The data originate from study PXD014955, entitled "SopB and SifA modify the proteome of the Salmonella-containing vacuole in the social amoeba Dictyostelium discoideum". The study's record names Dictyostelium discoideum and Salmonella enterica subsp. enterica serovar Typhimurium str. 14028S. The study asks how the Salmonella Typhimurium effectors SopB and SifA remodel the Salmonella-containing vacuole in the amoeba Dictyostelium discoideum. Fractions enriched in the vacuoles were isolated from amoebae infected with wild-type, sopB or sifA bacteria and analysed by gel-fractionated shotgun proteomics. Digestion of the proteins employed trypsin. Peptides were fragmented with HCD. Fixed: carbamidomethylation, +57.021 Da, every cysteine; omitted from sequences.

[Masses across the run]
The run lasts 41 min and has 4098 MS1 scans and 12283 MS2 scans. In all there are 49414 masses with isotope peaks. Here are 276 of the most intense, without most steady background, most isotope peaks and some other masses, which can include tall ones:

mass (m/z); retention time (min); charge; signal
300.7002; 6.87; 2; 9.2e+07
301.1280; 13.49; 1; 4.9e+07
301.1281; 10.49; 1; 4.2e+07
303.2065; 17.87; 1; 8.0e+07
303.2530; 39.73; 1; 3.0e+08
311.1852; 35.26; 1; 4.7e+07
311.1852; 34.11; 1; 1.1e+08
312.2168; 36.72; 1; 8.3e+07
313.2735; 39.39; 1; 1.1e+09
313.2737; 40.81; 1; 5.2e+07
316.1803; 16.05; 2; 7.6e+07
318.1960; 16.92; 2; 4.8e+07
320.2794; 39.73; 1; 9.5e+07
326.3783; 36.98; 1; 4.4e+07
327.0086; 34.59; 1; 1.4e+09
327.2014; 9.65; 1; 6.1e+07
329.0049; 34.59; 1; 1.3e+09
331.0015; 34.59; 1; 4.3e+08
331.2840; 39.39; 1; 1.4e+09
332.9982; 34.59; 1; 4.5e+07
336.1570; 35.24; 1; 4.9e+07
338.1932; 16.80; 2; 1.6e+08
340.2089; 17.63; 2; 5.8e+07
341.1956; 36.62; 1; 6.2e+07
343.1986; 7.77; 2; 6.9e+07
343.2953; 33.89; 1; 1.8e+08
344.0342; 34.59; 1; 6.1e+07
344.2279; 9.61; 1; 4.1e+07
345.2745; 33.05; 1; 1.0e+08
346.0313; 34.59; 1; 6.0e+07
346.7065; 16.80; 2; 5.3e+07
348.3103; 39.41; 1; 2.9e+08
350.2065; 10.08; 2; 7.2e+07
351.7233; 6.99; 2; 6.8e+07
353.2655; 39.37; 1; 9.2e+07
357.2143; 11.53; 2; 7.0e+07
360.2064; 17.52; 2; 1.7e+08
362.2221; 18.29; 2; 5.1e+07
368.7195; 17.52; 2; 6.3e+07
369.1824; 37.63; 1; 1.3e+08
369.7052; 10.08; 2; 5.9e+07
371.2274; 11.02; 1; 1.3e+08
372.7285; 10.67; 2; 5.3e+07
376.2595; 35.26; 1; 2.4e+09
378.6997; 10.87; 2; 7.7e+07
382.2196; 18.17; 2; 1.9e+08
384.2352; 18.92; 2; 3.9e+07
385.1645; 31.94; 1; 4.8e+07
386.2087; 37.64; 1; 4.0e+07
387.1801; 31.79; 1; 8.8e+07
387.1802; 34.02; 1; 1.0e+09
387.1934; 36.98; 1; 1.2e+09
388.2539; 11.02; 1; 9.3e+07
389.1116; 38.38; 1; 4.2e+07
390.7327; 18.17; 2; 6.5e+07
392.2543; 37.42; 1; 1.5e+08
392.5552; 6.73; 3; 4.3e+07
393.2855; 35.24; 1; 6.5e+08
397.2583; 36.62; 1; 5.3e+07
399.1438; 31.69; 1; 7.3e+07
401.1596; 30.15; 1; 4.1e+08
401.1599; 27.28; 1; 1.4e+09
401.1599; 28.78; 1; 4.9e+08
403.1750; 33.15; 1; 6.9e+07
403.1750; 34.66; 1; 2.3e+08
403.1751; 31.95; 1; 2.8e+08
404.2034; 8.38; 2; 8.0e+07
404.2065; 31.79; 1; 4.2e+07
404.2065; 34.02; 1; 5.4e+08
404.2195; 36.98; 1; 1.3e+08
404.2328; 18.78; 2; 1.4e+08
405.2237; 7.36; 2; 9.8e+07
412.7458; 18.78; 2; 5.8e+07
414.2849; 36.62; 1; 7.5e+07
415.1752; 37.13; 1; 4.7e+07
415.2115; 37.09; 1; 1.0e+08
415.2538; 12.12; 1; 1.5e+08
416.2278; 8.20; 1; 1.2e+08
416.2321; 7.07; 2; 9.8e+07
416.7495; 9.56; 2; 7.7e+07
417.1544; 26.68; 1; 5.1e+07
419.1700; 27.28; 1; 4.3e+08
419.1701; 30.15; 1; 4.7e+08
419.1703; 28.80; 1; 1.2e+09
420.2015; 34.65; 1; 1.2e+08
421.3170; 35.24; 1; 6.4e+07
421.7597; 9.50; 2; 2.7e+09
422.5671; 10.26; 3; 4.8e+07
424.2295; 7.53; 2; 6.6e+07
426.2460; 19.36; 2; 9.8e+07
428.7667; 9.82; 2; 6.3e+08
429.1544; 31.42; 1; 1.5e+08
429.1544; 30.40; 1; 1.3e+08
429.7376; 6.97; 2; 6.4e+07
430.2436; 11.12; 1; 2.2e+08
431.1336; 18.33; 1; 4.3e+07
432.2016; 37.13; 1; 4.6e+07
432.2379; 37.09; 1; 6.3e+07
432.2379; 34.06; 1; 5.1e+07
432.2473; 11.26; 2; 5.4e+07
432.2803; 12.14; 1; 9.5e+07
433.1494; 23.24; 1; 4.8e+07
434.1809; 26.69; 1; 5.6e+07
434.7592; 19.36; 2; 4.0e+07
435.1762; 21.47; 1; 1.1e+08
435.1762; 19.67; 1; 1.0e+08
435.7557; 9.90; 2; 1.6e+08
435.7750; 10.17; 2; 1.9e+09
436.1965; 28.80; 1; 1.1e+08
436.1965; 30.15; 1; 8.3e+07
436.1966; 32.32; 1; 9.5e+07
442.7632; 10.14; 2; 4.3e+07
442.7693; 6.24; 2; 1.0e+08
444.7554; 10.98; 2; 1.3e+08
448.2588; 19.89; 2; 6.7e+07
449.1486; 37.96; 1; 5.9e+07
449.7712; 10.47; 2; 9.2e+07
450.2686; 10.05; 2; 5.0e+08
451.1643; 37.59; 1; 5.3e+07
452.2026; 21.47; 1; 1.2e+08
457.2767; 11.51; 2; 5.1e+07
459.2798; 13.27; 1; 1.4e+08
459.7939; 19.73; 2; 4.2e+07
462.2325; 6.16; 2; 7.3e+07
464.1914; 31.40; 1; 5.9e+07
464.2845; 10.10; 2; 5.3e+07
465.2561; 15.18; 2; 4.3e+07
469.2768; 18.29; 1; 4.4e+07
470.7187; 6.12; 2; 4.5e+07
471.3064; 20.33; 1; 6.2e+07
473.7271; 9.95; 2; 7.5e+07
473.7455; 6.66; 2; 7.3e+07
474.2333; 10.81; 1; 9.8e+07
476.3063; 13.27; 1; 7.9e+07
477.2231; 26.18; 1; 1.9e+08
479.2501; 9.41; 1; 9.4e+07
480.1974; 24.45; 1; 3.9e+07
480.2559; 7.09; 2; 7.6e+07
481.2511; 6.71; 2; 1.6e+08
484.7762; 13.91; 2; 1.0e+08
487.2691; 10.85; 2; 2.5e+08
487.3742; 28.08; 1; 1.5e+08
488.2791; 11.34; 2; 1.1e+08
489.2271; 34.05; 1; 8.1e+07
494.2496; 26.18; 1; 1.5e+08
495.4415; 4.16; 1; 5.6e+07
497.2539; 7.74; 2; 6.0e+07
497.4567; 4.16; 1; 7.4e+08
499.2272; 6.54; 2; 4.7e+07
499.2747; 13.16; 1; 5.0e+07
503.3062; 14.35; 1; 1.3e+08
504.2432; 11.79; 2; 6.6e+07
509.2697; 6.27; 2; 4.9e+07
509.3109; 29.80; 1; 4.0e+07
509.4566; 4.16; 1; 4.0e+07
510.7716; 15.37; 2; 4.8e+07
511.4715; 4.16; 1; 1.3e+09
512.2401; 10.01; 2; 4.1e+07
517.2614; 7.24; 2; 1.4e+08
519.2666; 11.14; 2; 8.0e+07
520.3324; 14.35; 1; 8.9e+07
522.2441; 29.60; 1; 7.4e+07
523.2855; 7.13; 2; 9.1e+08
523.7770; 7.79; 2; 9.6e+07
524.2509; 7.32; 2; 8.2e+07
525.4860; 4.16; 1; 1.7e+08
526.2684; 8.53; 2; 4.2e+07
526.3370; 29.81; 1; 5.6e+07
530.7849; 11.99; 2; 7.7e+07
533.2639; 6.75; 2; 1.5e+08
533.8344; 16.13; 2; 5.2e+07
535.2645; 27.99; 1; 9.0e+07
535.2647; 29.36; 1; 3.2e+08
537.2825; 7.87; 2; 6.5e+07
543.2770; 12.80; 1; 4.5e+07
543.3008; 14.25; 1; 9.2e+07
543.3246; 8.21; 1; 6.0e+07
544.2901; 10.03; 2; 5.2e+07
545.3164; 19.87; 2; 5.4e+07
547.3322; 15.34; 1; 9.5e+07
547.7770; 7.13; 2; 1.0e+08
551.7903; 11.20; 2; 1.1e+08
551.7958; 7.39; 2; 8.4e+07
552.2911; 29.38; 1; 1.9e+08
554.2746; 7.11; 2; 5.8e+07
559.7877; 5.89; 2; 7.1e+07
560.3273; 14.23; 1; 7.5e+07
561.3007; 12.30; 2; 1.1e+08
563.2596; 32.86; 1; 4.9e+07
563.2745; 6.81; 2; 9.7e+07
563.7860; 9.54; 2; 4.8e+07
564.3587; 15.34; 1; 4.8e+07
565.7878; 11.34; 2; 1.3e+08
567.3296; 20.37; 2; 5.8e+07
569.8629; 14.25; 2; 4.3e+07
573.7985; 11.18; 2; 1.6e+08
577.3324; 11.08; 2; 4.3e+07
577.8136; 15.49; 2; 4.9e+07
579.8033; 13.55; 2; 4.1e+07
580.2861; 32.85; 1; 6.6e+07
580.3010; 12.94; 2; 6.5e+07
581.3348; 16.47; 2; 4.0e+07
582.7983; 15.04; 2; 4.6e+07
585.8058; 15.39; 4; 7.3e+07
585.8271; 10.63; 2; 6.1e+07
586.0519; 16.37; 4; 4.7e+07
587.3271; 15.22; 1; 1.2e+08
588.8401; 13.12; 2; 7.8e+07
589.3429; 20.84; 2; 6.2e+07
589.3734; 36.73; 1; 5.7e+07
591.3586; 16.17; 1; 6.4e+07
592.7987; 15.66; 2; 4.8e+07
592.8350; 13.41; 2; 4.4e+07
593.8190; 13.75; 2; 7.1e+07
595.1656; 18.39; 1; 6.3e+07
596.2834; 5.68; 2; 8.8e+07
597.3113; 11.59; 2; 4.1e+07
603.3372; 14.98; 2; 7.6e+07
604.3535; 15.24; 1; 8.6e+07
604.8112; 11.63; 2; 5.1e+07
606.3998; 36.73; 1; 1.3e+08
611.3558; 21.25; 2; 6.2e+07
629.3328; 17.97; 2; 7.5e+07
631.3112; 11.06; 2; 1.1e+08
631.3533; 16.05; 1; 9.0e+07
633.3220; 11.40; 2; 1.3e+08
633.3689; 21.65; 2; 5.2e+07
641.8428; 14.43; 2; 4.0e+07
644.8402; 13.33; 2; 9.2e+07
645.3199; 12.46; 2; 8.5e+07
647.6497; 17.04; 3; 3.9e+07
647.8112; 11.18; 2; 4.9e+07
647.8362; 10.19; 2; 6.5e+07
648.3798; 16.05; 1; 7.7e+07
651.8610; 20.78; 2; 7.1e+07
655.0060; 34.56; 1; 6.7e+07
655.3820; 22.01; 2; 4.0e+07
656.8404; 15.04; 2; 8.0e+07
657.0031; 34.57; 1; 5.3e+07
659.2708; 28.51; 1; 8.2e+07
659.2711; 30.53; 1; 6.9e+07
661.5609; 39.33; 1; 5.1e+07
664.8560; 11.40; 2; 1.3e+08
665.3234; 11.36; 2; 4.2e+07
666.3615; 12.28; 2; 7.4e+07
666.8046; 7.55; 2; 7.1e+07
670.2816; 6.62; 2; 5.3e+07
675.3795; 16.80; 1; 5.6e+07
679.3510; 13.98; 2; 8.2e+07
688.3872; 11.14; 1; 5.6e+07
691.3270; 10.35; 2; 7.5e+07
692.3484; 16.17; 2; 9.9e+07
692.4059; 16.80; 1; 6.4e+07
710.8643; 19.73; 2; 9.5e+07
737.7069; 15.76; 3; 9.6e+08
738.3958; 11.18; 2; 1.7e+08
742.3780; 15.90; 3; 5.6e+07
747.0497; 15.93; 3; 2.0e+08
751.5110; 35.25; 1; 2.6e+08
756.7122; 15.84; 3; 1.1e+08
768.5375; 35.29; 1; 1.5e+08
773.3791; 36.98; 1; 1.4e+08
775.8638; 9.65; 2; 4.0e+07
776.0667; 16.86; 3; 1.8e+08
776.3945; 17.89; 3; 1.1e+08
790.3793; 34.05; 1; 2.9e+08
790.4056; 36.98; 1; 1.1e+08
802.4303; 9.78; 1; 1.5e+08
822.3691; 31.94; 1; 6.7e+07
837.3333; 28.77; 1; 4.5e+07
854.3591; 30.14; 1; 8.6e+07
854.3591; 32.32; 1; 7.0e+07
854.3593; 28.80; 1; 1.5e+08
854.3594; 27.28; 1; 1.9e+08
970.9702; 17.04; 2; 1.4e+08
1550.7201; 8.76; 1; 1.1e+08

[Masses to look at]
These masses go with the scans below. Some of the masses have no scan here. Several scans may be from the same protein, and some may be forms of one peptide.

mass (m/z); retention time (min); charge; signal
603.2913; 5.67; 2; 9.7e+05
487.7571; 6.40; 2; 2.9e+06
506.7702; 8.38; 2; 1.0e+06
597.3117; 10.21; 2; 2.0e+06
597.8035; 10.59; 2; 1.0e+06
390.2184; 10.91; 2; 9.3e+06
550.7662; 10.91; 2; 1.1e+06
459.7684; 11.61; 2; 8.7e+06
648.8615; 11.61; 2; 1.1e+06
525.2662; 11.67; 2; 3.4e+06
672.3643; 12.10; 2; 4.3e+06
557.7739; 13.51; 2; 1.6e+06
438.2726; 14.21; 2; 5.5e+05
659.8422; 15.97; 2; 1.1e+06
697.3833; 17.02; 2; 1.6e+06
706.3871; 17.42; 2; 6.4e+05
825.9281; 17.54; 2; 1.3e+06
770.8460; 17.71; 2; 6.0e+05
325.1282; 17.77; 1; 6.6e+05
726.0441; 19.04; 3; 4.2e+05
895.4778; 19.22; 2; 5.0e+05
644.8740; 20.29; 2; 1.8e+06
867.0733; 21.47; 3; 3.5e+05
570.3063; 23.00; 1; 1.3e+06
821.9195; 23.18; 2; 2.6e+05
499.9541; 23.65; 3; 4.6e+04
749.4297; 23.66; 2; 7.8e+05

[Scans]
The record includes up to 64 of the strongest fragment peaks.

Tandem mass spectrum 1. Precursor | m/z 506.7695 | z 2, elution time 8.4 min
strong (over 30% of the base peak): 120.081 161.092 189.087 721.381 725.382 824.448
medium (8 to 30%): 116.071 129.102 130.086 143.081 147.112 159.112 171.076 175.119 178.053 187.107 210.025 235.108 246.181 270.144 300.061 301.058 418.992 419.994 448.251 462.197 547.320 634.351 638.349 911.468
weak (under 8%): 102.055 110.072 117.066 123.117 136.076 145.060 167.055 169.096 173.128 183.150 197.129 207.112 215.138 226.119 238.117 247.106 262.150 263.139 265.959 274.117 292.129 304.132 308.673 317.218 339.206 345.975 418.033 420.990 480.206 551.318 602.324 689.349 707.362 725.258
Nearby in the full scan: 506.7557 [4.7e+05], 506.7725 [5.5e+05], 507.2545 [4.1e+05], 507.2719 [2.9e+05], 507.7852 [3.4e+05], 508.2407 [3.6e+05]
Fragment assignments: 147.112 is y1, 246.181 is y2, 317.218 is y3, 551.318 is y5, 638.349 is y6, 725.382 is y7, 824.448 is y8, 189.087 is b2, 129.102 is y1-H2O, 130.086 is y1-NH3, 171.076 is b2-H2O, 270.144 is b3-H2O, 161.092 is a2, 159.112 is int. SV-CO, 169.096 is int. SV-H2O, 187.107 is int. SV, 207.112 is int. SF-CO, 235.108 is int. SF, 120.081 is immonium F
Plausible peptides:
1) TSVSSSFAVK, 99%
Source protein: Integrin beta-like protein E (sibE, Q54JA3)

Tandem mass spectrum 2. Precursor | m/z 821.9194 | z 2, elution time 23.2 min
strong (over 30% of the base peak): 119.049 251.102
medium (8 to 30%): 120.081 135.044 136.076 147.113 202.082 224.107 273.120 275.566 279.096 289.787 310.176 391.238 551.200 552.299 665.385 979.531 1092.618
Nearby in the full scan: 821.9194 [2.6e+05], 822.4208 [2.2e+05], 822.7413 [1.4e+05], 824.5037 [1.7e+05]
Fragment assignments: 147.113 is y1, 310.176 is y2, 552.299 is y4, 665.385 is y5, 979.531 is y8, 1092.618 is y9, 279.096 is b2, 551.200 is b5, 251.102 is a2, 202.082 is int. SN, 273.120 is int. SNA, 136.076 is immonium Y
Plausible peptides:
1) DYSNAINSLIELYK, 99%
Source protein: Putative uncharacterized protein DDB_G0292556 (DDB_G0292556, Q54CY2)

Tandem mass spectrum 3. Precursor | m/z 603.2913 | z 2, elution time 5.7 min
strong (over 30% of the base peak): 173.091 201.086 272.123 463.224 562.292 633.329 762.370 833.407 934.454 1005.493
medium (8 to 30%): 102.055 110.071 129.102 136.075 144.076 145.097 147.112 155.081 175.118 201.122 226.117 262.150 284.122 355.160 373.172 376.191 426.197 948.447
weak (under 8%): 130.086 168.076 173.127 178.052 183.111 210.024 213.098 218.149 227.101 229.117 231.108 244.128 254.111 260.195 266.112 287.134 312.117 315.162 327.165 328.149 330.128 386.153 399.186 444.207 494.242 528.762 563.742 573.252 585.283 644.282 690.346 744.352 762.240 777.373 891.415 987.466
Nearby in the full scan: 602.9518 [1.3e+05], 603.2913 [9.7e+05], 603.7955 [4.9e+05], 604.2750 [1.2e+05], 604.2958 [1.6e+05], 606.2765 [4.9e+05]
Fragment assignments: 175.118 is y1, 262.150 is y2, 376.191 is y3, 463.224 is y4, 562.292 is y5, 633.329 is y6, 762.370 is y7, 833.407 is y8, 934.454 is y9, 1005.493 is y10, 201.086 is b2, 272.123 is b3, 373.172 is b4, 444.207 is b5, 573.252 is b6, 644.282 is b7, 494.242 is y10-H2O++, 254.111 is b3-H2O, 355.160 is b4-H2O, 426.197 is b5-H2O, 173.091 is a2, 244.128 is a3, 102.055 is immonium E
Plausible peptides:
1) AEATAEAVSNSR, 99%
Source protein: Delta 9 fatty acid desaturase (DDB_G0273105, Q556T4)

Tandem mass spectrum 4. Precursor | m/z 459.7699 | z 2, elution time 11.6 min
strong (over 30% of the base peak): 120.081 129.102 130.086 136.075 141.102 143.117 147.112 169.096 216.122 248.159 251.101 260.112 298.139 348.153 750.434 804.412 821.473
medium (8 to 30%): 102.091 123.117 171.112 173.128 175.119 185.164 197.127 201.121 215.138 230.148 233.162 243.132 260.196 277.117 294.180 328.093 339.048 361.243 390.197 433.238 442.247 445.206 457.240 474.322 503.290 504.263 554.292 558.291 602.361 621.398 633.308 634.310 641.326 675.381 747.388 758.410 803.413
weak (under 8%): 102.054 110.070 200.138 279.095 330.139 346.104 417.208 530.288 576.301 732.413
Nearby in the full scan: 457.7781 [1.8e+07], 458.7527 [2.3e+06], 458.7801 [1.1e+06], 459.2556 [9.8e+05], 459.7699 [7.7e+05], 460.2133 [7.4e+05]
Fragment assignments: 147.112 is y1, 248.159 is y2, 361.243 is y3, 474.322 is y4, 621.398 is y5, 750.434 is y6, 821.473 is y7, 169.096 is b2, 298.139 is b3, 445.206 is b4, 558.291 is b5, 129.102 is y1-H2O, 130.086 is y1-NH3, 230.148 is y2-H2O, 141.102 is a2, 417.208 is a4, 348.153 is int. AEF, 390.197 is int. EFI, 102.054 is immonium E, 120.081 is immonium F
Plausible peptides:
1) PAEFILTK, 99%
Source protein: Delta(14)-sterol reductase (erg24, Q54PP1)

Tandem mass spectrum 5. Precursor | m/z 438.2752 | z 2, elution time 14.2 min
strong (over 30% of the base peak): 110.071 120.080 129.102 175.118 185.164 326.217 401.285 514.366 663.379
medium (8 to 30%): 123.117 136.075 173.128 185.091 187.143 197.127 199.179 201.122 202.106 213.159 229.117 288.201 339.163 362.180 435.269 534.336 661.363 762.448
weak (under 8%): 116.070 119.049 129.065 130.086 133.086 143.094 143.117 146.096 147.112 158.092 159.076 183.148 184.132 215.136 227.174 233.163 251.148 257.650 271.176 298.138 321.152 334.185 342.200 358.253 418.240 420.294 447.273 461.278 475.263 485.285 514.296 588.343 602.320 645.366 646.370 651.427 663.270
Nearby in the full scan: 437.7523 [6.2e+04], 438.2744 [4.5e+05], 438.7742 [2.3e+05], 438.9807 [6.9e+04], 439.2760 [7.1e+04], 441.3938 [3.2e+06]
Fragment assignments: 175.118 is y1, 288.201 is y2, 435.269 is y3, 534.336 is y4, 663.379 is y5, 762.448 is y6, 213.159 is b2, 342.200 is b3, 158.092 is y1-NH3, 271.176 is y2-NH3, 418.240 is y3-NH3, 645.366 is y5-H2O, 185.164 is a2, 201.122 is int. VE-CO, 229.117 is int. VE, 120.080 is immonium F
Plausible peptides:
1) LVEVFLR, 75%
2) something unlisted, 25%

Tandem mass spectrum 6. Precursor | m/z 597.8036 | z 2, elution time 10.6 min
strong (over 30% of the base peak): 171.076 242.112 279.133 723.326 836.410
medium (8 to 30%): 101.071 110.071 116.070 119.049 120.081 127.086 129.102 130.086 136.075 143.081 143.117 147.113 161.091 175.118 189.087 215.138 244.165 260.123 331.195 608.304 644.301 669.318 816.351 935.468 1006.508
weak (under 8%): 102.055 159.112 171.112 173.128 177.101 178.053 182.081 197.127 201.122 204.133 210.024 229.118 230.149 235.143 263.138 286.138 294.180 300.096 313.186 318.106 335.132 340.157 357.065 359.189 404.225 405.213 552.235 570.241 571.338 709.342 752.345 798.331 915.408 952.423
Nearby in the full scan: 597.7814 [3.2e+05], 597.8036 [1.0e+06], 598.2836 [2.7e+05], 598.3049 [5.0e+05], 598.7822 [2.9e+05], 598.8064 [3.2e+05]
Fragment assignments: 147.113 is y1, 294.180 is y2, 608.304 is y5, 723.326 is y6, 836.410 is y7, 935.468 is y8, 1006.508 is y9, 189.087 is b2, 260.123 is b3, 359.189 is b4, 129.102 is y1-H2O, 130.086 is y1-NH3, 404.225 is y3-H2O, 405.213 is y3-NH3, 171.076 is b2-H2O, 242.112 is b3-H2O, 161.091 is a2, 331.195 is a4, 143.117 is int. AV-CO, 171.112 is int. AV, 201.122 is int. LN(deam)-CO, 229.118 is int. LN(deam), 286.138 is int. LN(deam)G, 101.071 is immonium Q, 102.055 is immonium E, 120.081 is immonium F
Plausible peptides:
1) STAVLN(deam)GEQFK, 99%
Source protein: Delta 9 fatty acid desaturase (DDB_G0273105, Q556T4)

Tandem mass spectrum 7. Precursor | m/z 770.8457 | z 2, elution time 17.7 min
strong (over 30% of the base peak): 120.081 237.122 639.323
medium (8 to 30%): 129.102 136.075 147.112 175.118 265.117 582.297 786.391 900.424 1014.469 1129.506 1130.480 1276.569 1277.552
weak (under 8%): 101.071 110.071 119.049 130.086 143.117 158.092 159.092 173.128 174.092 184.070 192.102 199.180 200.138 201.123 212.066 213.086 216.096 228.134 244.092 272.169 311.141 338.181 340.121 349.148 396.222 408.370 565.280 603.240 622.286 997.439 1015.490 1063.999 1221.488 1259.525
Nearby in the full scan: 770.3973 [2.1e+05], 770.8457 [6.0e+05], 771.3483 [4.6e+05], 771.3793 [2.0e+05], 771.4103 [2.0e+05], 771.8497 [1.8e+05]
Fragment assignments: 175.118 is y1, 338.181 is y2, 582.297 is y4, 639.323 is y5, 786.391 is y6, 1014.469 is y8, 1129.506 is y9, 1276.569 is y10, 265.117 is b2, 158.092 is y1-NH3, 565.280 is y4-NH3, 237.122 is a2, 120.081 is immonium F, 136.075 is immonium Y
Plausible peptides:
1) TYFDNNFGPFYR, 99%
Source protein: NPC1 protein (npcA, Q9TVK6)

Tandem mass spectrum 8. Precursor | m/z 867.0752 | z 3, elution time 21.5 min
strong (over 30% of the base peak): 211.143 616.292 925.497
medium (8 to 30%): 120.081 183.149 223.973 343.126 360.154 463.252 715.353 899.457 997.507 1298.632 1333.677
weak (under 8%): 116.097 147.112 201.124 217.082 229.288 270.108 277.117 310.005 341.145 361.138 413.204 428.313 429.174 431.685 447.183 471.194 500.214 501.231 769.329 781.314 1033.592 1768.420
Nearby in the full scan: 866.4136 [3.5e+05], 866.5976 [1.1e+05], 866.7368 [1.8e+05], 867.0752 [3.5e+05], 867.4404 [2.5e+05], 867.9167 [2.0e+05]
Fragment assignments: 147.112 is y1, 616.292 is y5, 715.353 is y6, 925.497 is y8, 463.252 is y8++, 217.082 is b2, 501.231 is y4-H2O, 183.149 is int. PL-CO, 211.143 is int. PL, 341.145 is int. PDQ, 360.154 is int. PFD, 447.183 is int. SPFD, 120.081 is immonium F
Plausible peptides:
1) SENFSNEIFSPFDSAPLVPDQEK isolated at M+2, 60%
2) something unlisted, 40%
Source protein: Delta 9 fatty acid desaturase (DDB_G0273105, Q556T4), if the peptide is right

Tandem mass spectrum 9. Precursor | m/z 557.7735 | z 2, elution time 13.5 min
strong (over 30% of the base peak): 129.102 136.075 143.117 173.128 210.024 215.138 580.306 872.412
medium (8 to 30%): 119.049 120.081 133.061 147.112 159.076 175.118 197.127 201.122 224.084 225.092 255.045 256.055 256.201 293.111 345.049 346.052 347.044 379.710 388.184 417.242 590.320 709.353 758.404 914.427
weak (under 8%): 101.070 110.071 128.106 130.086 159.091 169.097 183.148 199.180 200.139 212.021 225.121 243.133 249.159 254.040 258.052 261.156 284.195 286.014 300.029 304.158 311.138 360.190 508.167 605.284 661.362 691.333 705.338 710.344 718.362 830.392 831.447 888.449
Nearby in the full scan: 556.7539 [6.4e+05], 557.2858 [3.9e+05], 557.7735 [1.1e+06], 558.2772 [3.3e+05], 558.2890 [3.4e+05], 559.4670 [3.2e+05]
Fragment assignments: 175.118 is y1, 304.158 is y2, 417.242 is y3, 580.306 is y4, 709.353 is y5, 872.412 is y6, 243.133 is b2, 691.333 is y5-H2O, 225.121 is b2-H2O, 388.184 is b3-H2O, 215.138 is a2, 136.075 is immonium Y
Plausible peptides:
1) ELYEYLER, 99%
Source protein: Uncharacterized protein (DDB_G0291175, Q54F09)

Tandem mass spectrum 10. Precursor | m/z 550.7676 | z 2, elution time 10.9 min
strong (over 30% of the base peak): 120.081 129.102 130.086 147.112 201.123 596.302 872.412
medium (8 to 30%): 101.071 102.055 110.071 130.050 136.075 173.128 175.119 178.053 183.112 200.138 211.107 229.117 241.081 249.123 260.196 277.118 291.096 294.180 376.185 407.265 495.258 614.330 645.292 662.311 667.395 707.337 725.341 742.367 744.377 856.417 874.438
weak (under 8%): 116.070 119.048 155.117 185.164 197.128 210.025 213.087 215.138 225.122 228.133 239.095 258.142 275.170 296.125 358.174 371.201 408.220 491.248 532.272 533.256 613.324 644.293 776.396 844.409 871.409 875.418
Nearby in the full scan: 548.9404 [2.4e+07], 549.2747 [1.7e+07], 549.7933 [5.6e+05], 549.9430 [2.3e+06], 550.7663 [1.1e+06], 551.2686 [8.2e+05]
Fragment assignments: 147.112 is y1, 294.180 is y2, 408.220 is y3, 495.258 is y4, 596.302 is y5, 725.341 is y6, 872.412 is y7, 229.117 is b2, 376.185 is b3, 129.102 is y1-H2O, 130.086 is y1-NH3, 707.337 is y6-H2O, 211.107 is b2-H2O, 358.174 is b3-H2O, 102.055 is a1, 201.123 is a2, 249.123 is int. FE-CO, 277.118 is int. FE, 120.081 is immonium F
Plausible peptides:
1) EVFETSNFK, 99%
Source protein: Delta 9 fatty acid desaturase (DDB_G0273105, Q556T4)

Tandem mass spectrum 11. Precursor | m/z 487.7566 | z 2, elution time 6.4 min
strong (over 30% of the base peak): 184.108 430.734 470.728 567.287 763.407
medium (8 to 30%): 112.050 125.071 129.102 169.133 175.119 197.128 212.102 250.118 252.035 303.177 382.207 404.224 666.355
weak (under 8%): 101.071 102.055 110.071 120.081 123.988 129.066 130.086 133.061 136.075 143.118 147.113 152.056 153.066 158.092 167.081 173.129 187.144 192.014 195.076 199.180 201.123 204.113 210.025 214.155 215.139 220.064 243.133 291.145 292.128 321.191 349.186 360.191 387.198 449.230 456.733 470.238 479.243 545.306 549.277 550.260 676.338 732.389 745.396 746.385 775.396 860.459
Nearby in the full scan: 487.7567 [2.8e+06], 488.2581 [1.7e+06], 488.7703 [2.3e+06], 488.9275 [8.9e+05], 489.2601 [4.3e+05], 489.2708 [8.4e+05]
Fragment assignments: 175.119 is y1, 303.177 is y3, 404.224 is y4, 567.287 is y5, 666.355 is y6, 763.407 is y7, 382.207 is y7++, 860.459 is y8, 430.734 is y8++, 212.102 is b2, 158.092 is y1-NH3, 387.198 is y4-NH3, 549.277 is y5-H2O, 550.260 is y5-NH3, 745.396 is y7-H2O, 746.385 is y7-NH3, 195.076 is b2-NH3, 291.145 is b3-H2O, 292.128 is b3-NH3, 184.108 is a2, 479.243 is p-NH3++, 101.071 is int. GA-CO, 129.066 is int. GA, 169.133 is int. PV-CO, 197.128 is int. PV, 360.191 is int. PVY, 136.075 is immonium Y
Plausible peptides:
1) NPPVYTGAR, 99%
Source protein: Integrin beta-like protein E (sibE, Q54JA3)

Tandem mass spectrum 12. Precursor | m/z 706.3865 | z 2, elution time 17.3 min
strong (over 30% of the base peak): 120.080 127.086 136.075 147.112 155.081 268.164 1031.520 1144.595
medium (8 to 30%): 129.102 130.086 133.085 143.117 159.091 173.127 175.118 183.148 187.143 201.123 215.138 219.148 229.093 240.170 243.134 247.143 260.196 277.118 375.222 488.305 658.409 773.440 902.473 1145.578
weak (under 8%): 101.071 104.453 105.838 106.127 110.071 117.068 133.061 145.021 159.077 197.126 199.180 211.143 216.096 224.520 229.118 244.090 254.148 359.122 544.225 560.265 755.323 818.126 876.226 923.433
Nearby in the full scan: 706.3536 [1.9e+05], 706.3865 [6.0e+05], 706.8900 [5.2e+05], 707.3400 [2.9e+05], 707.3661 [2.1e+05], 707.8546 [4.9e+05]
Fragment assignments: 147.112 is y1, 260.196 is y2, 375.222 is y3, 488.305 is y4, 658.409 is y6, 773.440 is y7, 902.473 is y8, 1031.520 is y9, 1144.595 is y10, 155.081 is b2, 268.164 is b3, 129.102 is y1-H2O, 130.086 is y1-NH3, 127.086 is a2, 240.170 is a3, 183.148 is int. PI-CO, 201.123 is int. ID-CO, 211.143 is int. PI, 215.138 is int. IE-CO, 229.118 is int. ID, 243.134 is int. IE
Plausible peptides:
1) GPIIEEDGLIDLK, 99%
Source protein: Uncharacterized protein (DDB_G0291175, Q54F09)

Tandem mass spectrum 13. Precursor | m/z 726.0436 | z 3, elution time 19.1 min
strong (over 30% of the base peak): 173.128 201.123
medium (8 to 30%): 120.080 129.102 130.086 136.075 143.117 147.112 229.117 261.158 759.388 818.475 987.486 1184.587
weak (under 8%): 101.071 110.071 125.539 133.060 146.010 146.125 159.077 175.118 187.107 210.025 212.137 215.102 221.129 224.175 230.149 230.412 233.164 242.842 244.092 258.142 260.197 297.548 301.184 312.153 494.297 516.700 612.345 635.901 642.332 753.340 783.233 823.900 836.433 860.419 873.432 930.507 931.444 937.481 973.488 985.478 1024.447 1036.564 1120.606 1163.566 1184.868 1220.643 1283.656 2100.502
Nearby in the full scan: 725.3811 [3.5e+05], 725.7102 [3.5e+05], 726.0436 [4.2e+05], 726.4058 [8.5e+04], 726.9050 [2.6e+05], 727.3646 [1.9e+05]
Fragment assignments: 147.112 is y1, 260.197 is y2, 212.137 is y3++, 494.297 is y4, 818.475 is y8, 1184.587 is y11, 1283.656 is y12, 642.332 is y12++, 759.388 is y14++, 823.900 is y15++, 873.432 is y16++, 987.486 is y18++, 201.123 is b2, 129.102 is y1-H2O, 130.086 is y1-NH3, 173.128 is a2, 187.107 is int. DV-CO, 215.102 is int. DV, 229.117 is int. LD, 110.071 is immonium H, 120.080 is immonium F, 136.075 is immonium Y
Plausible peptides:
1) TVLDVESFVNDHPGGLAYIK isolated at M+2, 99%
Source protein: Delta 9 fatty acid desaturase (DDB_G0273105, Q556T4)

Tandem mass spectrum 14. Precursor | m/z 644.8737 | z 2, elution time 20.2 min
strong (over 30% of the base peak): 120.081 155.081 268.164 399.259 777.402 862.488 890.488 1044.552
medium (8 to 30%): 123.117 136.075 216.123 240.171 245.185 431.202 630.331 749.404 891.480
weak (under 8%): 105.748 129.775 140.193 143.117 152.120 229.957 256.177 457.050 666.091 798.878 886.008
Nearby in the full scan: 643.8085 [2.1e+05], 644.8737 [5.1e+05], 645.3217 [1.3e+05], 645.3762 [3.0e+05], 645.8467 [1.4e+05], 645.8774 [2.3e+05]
Fragment assignments: 245.185 is y2, 399.259 is y4, 256.177 is b2, 630.331 is b5, 777.402 is b6, 890.488 is b7, 1044.552 is b9, 749.404 is a6, 862.488 is a7, 155.081 is int. PG, 268.164 is int. IPG, 120.081 is immonium F, 136.075 is immonium Y
Plausible peptides:
1) RVPYNFIPGLI, 99%
Source protein: Delta(14)-sterol reductase (erg24, Q54PP1)

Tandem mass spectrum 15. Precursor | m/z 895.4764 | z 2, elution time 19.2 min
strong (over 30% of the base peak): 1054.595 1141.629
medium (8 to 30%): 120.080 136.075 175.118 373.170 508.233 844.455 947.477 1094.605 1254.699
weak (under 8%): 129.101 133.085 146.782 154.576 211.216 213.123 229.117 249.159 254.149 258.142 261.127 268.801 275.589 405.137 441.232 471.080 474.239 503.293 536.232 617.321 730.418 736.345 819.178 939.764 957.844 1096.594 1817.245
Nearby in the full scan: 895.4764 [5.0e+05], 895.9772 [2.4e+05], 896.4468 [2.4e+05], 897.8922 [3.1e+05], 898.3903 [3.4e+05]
Fragment assignments: 175.118 is y1, 503.293 is y4, 730.418 is y6, 844.455 is y7, 1054.595 is y9, 1141.629 is y10, 1254.699 is y11, 258.142 is b3, 373.170 is b4, 536.232 is b5, 736.345 is b7, 229.117 is int. LD, 136.075 is immonium Y
Plausible peptides:
1) SGLDYLSPINLNSIQR, 99%
Source protein: TSET complex member tstE (tstE, Q54YB3)

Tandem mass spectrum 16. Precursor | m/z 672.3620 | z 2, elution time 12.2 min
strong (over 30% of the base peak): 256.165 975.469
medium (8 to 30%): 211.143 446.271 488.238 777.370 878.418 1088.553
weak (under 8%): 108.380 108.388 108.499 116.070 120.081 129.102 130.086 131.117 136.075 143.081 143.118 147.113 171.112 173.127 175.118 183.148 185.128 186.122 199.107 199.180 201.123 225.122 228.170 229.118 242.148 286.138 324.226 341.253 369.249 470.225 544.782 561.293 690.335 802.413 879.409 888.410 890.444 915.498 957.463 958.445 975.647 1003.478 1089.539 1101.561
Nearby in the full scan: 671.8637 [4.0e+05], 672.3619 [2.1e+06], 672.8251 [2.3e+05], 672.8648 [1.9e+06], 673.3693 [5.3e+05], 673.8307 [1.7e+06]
Fragment assignments: 175.118 is y1, 446.271 is y4, 561.293 is y5, 690.335 is y6, 777.370 is y7, 878.418 is y8, 975.469 is y9, 488.238 is y9++, 1088.553 is y10, 544.782 is y10++, 143.081 is b2, 256.165 is b3, 369.249 is b4, 957.463 is y9-H2O, 958.445 is y9-NH3, 228.170 is a3, 341.253 is a4, 171.112 is int. PT-CO, 173.127 is int. SL-CO, 183.148 is int. LP-CO, 185.128 is int. AI, 199.107 is int. PT, 201.123 is int. SL, 211.143 is int. LP, 286.138 is int. PTS, 324.226 is int. ILP
Plausible peptides:
1) AAILPTSEDSLAR, 99%
Source protein: NPC1 protein (npcA, Q9TVK6)

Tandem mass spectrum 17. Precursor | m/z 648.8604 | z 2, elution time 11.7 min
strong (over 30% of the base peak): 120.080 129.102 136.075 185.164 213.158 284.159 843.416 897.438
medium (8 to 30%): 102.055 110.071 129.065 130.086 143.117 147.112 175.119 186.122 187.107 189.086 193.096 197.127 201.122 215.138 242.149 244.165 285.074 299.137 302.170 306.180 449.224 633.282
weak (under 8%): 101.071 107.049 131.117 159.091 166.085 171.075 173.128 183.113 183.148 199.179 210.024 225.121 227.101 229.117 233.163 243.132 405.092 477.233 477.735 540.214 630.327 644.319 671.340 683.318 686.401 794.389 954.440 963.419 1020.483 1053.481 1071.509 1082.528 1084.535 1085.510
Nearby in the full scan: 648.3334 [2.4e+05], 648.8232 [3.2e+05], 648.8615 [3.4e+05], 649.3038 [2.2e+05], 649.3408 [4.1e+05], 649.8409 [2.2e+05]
Fragment assignments: 147.112 is y1, 633.282 is y6, 843.416 is y8, 213.158 is b2, 129.102 is y1-H2O, 130.086 is y1-NH3, 186.122 is y2-H2O, 187.107 is y2-NH3, 954.440 is y9-NH3, 477.233 is y9-H2O++, 477.735 is y9-NH3++, 185.164 is a2, 101.071 is immonium Q, 102.055 is immonium E
Plausible peptides:
1) VLLQPIGEDQGK, 90%
Source protein: Uncharacterized protein (DDB_G0291175, Q54F09)

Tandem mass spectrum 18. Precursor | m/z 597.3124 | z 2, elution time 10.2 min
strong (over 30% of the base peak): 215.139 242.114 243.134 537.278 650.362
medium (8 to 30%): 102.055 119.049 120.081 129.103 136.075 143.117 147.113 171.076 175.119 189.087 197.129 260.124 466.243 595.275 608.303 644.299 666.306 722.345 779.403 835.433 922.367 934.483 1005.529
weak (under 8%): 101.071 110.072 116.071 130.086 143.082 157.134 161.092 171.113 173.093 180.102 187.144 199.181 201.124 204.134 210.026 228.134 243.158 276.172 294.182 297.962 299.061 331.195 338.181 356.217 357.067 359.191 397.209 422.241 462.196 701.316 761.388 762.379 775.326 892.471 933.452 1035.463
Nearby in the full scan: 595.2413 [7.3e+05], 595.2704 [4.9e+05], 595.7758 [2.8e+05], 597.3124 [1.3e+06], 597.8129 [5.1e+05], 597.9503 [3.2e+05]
Against scan 6, the neutral mass is about 0.98 Da lighter. Recurring here: scan 6's b2, b3, b4, y1, y2 and y5. Moved by the same mass: that scan's y6 to 722.345, y7 to 835.433, y8 to 934.483, y9 to 1005.529.
Fragment assignments: 147.113 is y1, 294.182 is y2, 422.241 is y3, 608.303 is y5, 722.345 is y6, 835.433 is y7, 934.483 is y8, 1005.529 is y9, 189.087 is b2, 260.124 is b3, 359.191 is b4, 129.103 is y1-H2O, 130.086 is y1-NH3, 276.172 is y2-H2O, 171.076 is b2-H2O, 242.114 is b3-H2O, 161.092 is a2, 331.195 is a4, 462.196 is int. GEQF, 101.071 is immonium Q, 102.055 is immonium E, 120.081 is immonium F
Plausible peptides:
1) STAVLNGEQFK, 99%
Source protein: Delta 9 fatty acid desaturase (DDB_G0273105, Q556T4)

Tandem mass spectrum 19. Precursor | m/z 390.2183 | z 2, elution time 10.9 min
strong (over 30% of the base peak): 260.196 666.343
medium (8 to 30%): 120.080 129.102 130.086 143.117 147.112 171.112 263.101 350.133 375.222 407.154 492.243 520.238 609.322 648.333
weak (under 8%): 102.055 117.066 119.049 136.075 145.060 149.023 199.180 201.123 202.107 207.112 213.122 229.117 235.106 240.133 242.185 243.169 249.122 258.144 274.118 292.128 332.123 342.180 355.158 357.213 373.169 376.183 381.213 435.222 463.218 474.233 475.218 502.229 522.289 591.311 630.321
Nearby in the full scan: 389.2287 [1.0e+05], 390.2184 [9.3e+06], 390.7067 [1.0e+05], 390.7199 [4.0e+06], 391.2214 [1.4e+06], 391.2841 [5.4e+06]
Fragment assignments: 147.112 is y1, 260.196 is y2, 375.222 is y3, 522.289 is y4, 609.322 is y5, 666.343 is y6, 171.112 is b2, 258.144 is b3, 520.238 is b5, 129.102 is y1-H2O, 130.086 is y1-NH3, 242.185 is y2-H2O, 243.169 is y2-NH3, 357.213 is y3-H2O, 591.311 is y5-H2O, 648.333 is y6-H2O, 240.133 is b3-H2O, 502.229 is b5-H2O, 143.117 is a2, 492.243 is a5, 381.213 is p-H2O++, 117.066 is int. GS-CO, 145.060 is int. GS, 201.123 is int. DL-CO, 207.112 is int. SF-CO, 229.117 is int. DL, 235.106 is int. SF, 263.101 is int. FD, 274.118 is int. GSF-H2O, 292.128 is int. GSF, 332.123 is int. SFD-H2O, 350.133 is int. SFD, 376.183 is int. FDL, 407.154 is int. GSFD, 463.218 is int. SFDL, 120.080 is immonium F
Plausible peptides:
1) IGSFDLK, 99%
Source protein: Delta(14)-sterol reductase (erg24, Q54PP1)

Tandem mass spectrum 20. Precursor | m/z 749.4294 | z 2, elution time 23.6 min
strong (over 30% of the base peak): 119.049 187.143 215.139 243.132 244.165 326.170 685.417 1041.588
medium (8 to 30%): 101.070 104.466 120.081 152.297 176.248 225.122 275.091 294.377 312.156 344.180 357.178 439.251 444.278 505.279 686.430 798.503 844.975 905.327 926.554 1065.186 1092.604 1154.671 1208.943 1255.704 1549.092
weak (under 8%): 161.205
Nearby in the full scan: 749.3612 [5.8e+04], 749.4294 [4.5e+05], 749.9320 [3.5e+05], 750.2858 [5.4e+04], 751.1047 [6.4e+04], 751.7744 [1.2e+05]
Fragment assignments: 244.165 is y2, 444.278 is y4, 685.417 is y6, 798.503 is y7, 926.554 is y8, 1041.588 is y9, 1154.671 is y10, 243.132 is b2, 344.180 is b3, 225.122 is b2-H2O, 326.170 is b3-H2O, 439.251 is b4-H2O, 215.139 is a2, 357.178 is int. IDQ, 101.070 is immonium Q
Plausible peptides:
1) ELTIDQILQSLPK, 99%
Source protein: Delta 9 fatty acid desaturase (DDB_G0273105, Q556T4)

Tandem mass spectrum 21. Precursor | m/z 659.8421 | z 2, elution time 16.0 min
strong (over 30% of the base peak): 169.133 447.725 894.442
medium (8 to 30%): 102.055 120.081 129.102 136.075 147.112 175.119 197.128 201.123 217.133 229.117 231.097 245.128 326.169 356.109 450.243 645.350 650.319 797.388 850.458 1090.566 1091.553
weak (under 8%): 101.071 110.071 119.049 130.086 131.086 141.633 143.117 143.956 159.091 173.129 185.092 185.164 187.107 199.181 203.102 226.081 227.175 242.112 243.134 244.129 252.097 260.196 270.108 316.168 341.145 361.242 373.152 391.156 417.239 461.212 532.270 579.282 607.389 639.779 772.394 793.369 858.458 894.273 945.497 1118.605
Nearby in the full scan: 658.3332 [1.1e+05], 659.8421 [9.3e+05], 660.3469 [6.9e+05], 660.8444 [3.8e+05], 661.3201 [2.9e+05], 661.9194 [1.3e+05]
Fragment assignments: 175.119 is y1, 450.243 is y4, 579.282 is y5, 650.319 is y6, 797.388 is y7, 894.442 is y8, 447.725 is y8++, 1090.566 is y10, 229.117 is b2, 326.169 is b3, 201.123 is a2, 169.133 is int. PV-CO, 197.128 is int. PV, 217.133 is int. PF-CO, 245.128 is int. PF, 102.055 is immonium E, 120.081 is immonium F
Plausible peptides:
1) VEPVPFAEGAFR, 99%
Source protein: Myosin heavy chain kinase B (mhkB, P90648)

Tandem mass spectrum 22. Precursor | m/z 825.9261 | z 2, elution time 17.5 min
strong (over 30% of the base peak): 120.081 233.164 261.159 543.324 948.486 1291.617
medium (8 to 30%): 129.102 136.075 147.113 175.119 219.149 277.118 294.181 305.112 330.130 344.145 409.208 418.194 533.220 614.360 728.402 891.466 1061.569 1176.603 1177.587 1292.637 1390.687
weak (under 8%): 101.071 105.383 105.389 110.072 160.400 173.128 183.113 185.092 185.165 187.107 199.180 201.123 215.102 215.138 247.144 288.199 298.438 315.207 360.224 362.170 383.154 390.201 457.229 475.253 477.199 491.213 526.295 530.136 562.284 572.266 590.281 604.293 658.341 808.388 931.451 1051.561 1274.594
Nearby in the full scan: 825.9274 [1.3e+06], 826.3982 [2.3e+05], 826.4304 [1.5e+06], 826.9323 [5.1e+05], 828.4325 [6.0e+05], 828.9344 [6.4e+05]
Fragment assignments: 175.119 is y1, 288.199 is y2, 543.324 is y5, 614.360 is y6, 728.402 is y7, 891.466 is y8, 948.486 is y9, 1061.569 is y10, 1176.603 is y11, 1291.617 is y12, 1390.687 is y13, 261.159 is b2, 360.224 is b3, 475.253 is b4, 590.281 is b5, 526.295 is y5-NH3, 931.451 is y9-NH3, 572.266 is b5-H2O, 1274.594 is b12-H2O, 233.164 is a2, 562.284 is a5, 185.092 is int. PS, 187.107 is int. VD-CO, 215.102 is int. VD, 219.149 is int. FV-CO, 247.144 is int. FV, 330.130 is int. VDD, 344.145 is int. DDL, 362.170 is int. FVD, 477.199 is int. FVDD, 120.081 is immonium F, 136.075 is immonium Y
Plausible peptides:
1) LFVDDLGYNAPSAIR, 99%
Source protein: Integrin beta-like protein E (sibE, Q54JA3) (or a close relative)

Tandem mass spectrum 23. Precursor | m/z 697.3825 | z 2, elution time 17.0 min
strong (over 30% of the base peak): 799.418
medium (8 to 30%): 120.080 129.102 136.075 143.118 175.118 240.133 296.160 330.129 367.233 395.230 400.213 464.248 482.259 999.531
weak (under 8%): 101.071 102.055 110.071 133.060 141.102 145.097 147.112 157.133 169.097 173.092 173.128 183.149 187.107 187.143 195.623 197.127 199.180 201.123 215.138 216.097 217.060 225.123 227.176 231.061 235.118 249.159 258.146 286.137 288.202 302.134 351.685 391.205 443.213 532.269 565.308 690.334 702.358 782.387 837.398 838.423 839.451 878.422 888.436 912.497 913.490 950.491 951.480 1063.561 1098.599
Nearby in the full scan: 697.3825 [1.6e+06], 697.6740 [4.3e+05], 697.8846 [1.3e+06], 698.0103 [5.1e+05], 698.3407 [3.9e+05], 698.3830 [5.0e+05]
Fragment assignments: 175.118 is y1, 288.202 is y2, 565.308 is y4, 799.418 is y6, 400.213 is y6++, 912.497 is y7, 999.531 is y8, 1098.599 is y9, 225.123 is b2, 296.160 is b3, 395.230 is b4, 482.259 is b5, 782.387 is y6-NH3, 464.248 is b5-H2O, 197.127 is a2, 367.233 is a4, 169.097 is int. VS-H2O, 173.128 is int. SI-CO, 187.107 is int. VS, 201.123 is int. SI, 235.118 is int. PH, 240.133 is int. AVS-H2O, 258.146 is int. AVS, 101.071 is immonium Q, 110.071 is immonium H, 136.075 is immonium Y
Plausible peptides:
1) (pyro)-QIAVSIPHYNLR, 99%
Source protein: Delta 9 fatty acid desaturase (DDB_G0273105, Q556T4)

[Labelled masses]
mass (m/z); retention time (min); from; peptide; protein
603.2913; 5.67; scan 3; AEATAEAVSNSR; Delta 9 fatty acid desaturase (Q556T4)
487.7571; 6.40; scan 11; NPPVYTGAR; sibE
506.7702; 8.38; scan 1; TSVSSSFAVK; sibE
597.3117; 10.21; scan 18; STAVLNGEQFK; Delta 9 fatty acid desaturase (Q556T4)
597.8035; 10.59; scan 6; STAVLN(deam)GEQFK; Delta 9 fatty acid desaturase (Q556T4)
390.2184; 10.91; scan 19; IGSFDLK; erg24
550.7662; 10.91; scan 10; EVFETSNFK; Delta 9 fatty acid desaturase (Q556T4)
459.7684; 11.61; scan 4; PAEFILTK; erg24
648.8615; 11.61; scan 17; VLLQPIGEDQGK; Uncharacterized protein (Q54F09)
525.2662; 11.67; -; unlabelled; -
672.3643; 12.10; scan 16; AAILPTSEDSLAR; npcA
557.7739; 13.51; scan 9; ELYEYLER; Uncharacterized protein (Q54F09)
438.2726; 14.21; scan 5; LVEVFLR (uncertain); -
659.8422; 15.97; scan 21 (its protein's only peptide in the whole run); VEPVPFAEGAFR; mhkB (rests on one peptide)
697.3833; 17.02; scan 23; (pyro)-QIAVSIPHYNLR; Delta 9 fatty acid desaturase (Q556T4)
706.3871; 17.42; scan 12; GPIIEEDGLIDLK; Uncharacterized protein (Q54F09)
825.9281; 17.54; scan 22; LFVDDLGYNAPSAIR; sibE (or a close relative)
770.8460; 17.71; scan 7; TYFDNNFGPFYR; npcA
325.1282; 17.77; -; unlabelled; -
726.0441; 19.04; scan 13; TVLDVESFVNDHPGGLAYIK isolated at M+2; Delta 9 fatty acid desaturase (Q556T4)
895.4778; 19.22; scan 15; SGLDYLSPINLNSIQR; tstE
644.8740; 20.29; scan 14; RVPYNFIPGLI; erg24
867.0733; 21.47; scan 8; SENFSNEIFSPFDSAPLVPDQEK isolated at M+2 (uncertain); Delta 9 fatty acid desaturase (Q556T4), if the peptide is right
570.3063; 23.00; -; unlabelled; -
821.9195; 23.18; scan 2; DYSNAINSLIELYK; DDB_G0292556
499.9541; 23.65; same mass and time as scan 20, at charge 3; ELTIDQILQSLPK; Delta 9 fatty acid desaturase (Q556T4)
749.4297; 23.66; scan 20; ELTIDQILQSLPK; Delta 9 fatty acid desaturase (Q556T4)

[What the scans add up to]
- Scans 1, 11 and 22: 3 peptides of Integrin beta-like protein E (sibE, Q54JA3). These scans cover residues 1313-1322, 1470-1478 and 1832-1846 of its 1946 residues. 1 of the peptides could also come from a close relative.
- Scans 3, 6, 10, 13, 18, 20 and 23: 6 peptides of Delta 9 fatty acid desaturase (DDB_G0273105, Q556T4). These scans cover residues 35-56, 146-156, 314-325, 380-391 and 724-743 of its 786 residues. Scan 8 may belong here too.
- Scans 4, 14 and 19: 3 peptides of Delta(14)-sterol reductase (erg24, Q54PP1). These scans cover residues 221-227, 369-376 and 452-462 of its 462 residues.
- Scans 7 and 16: 2 peptides of NPC1 protein (npcA, Q9TVK6). These scans cover residues 466-477 and 770-782 of its 1342 residues.
- Scans 9, 12 and 17: 3 peptides of Uncharacterized protein (DDB_G0291175, Q54F09). These scans cover residues 206-217, 420-427 and 560-572 of its 1033 residues.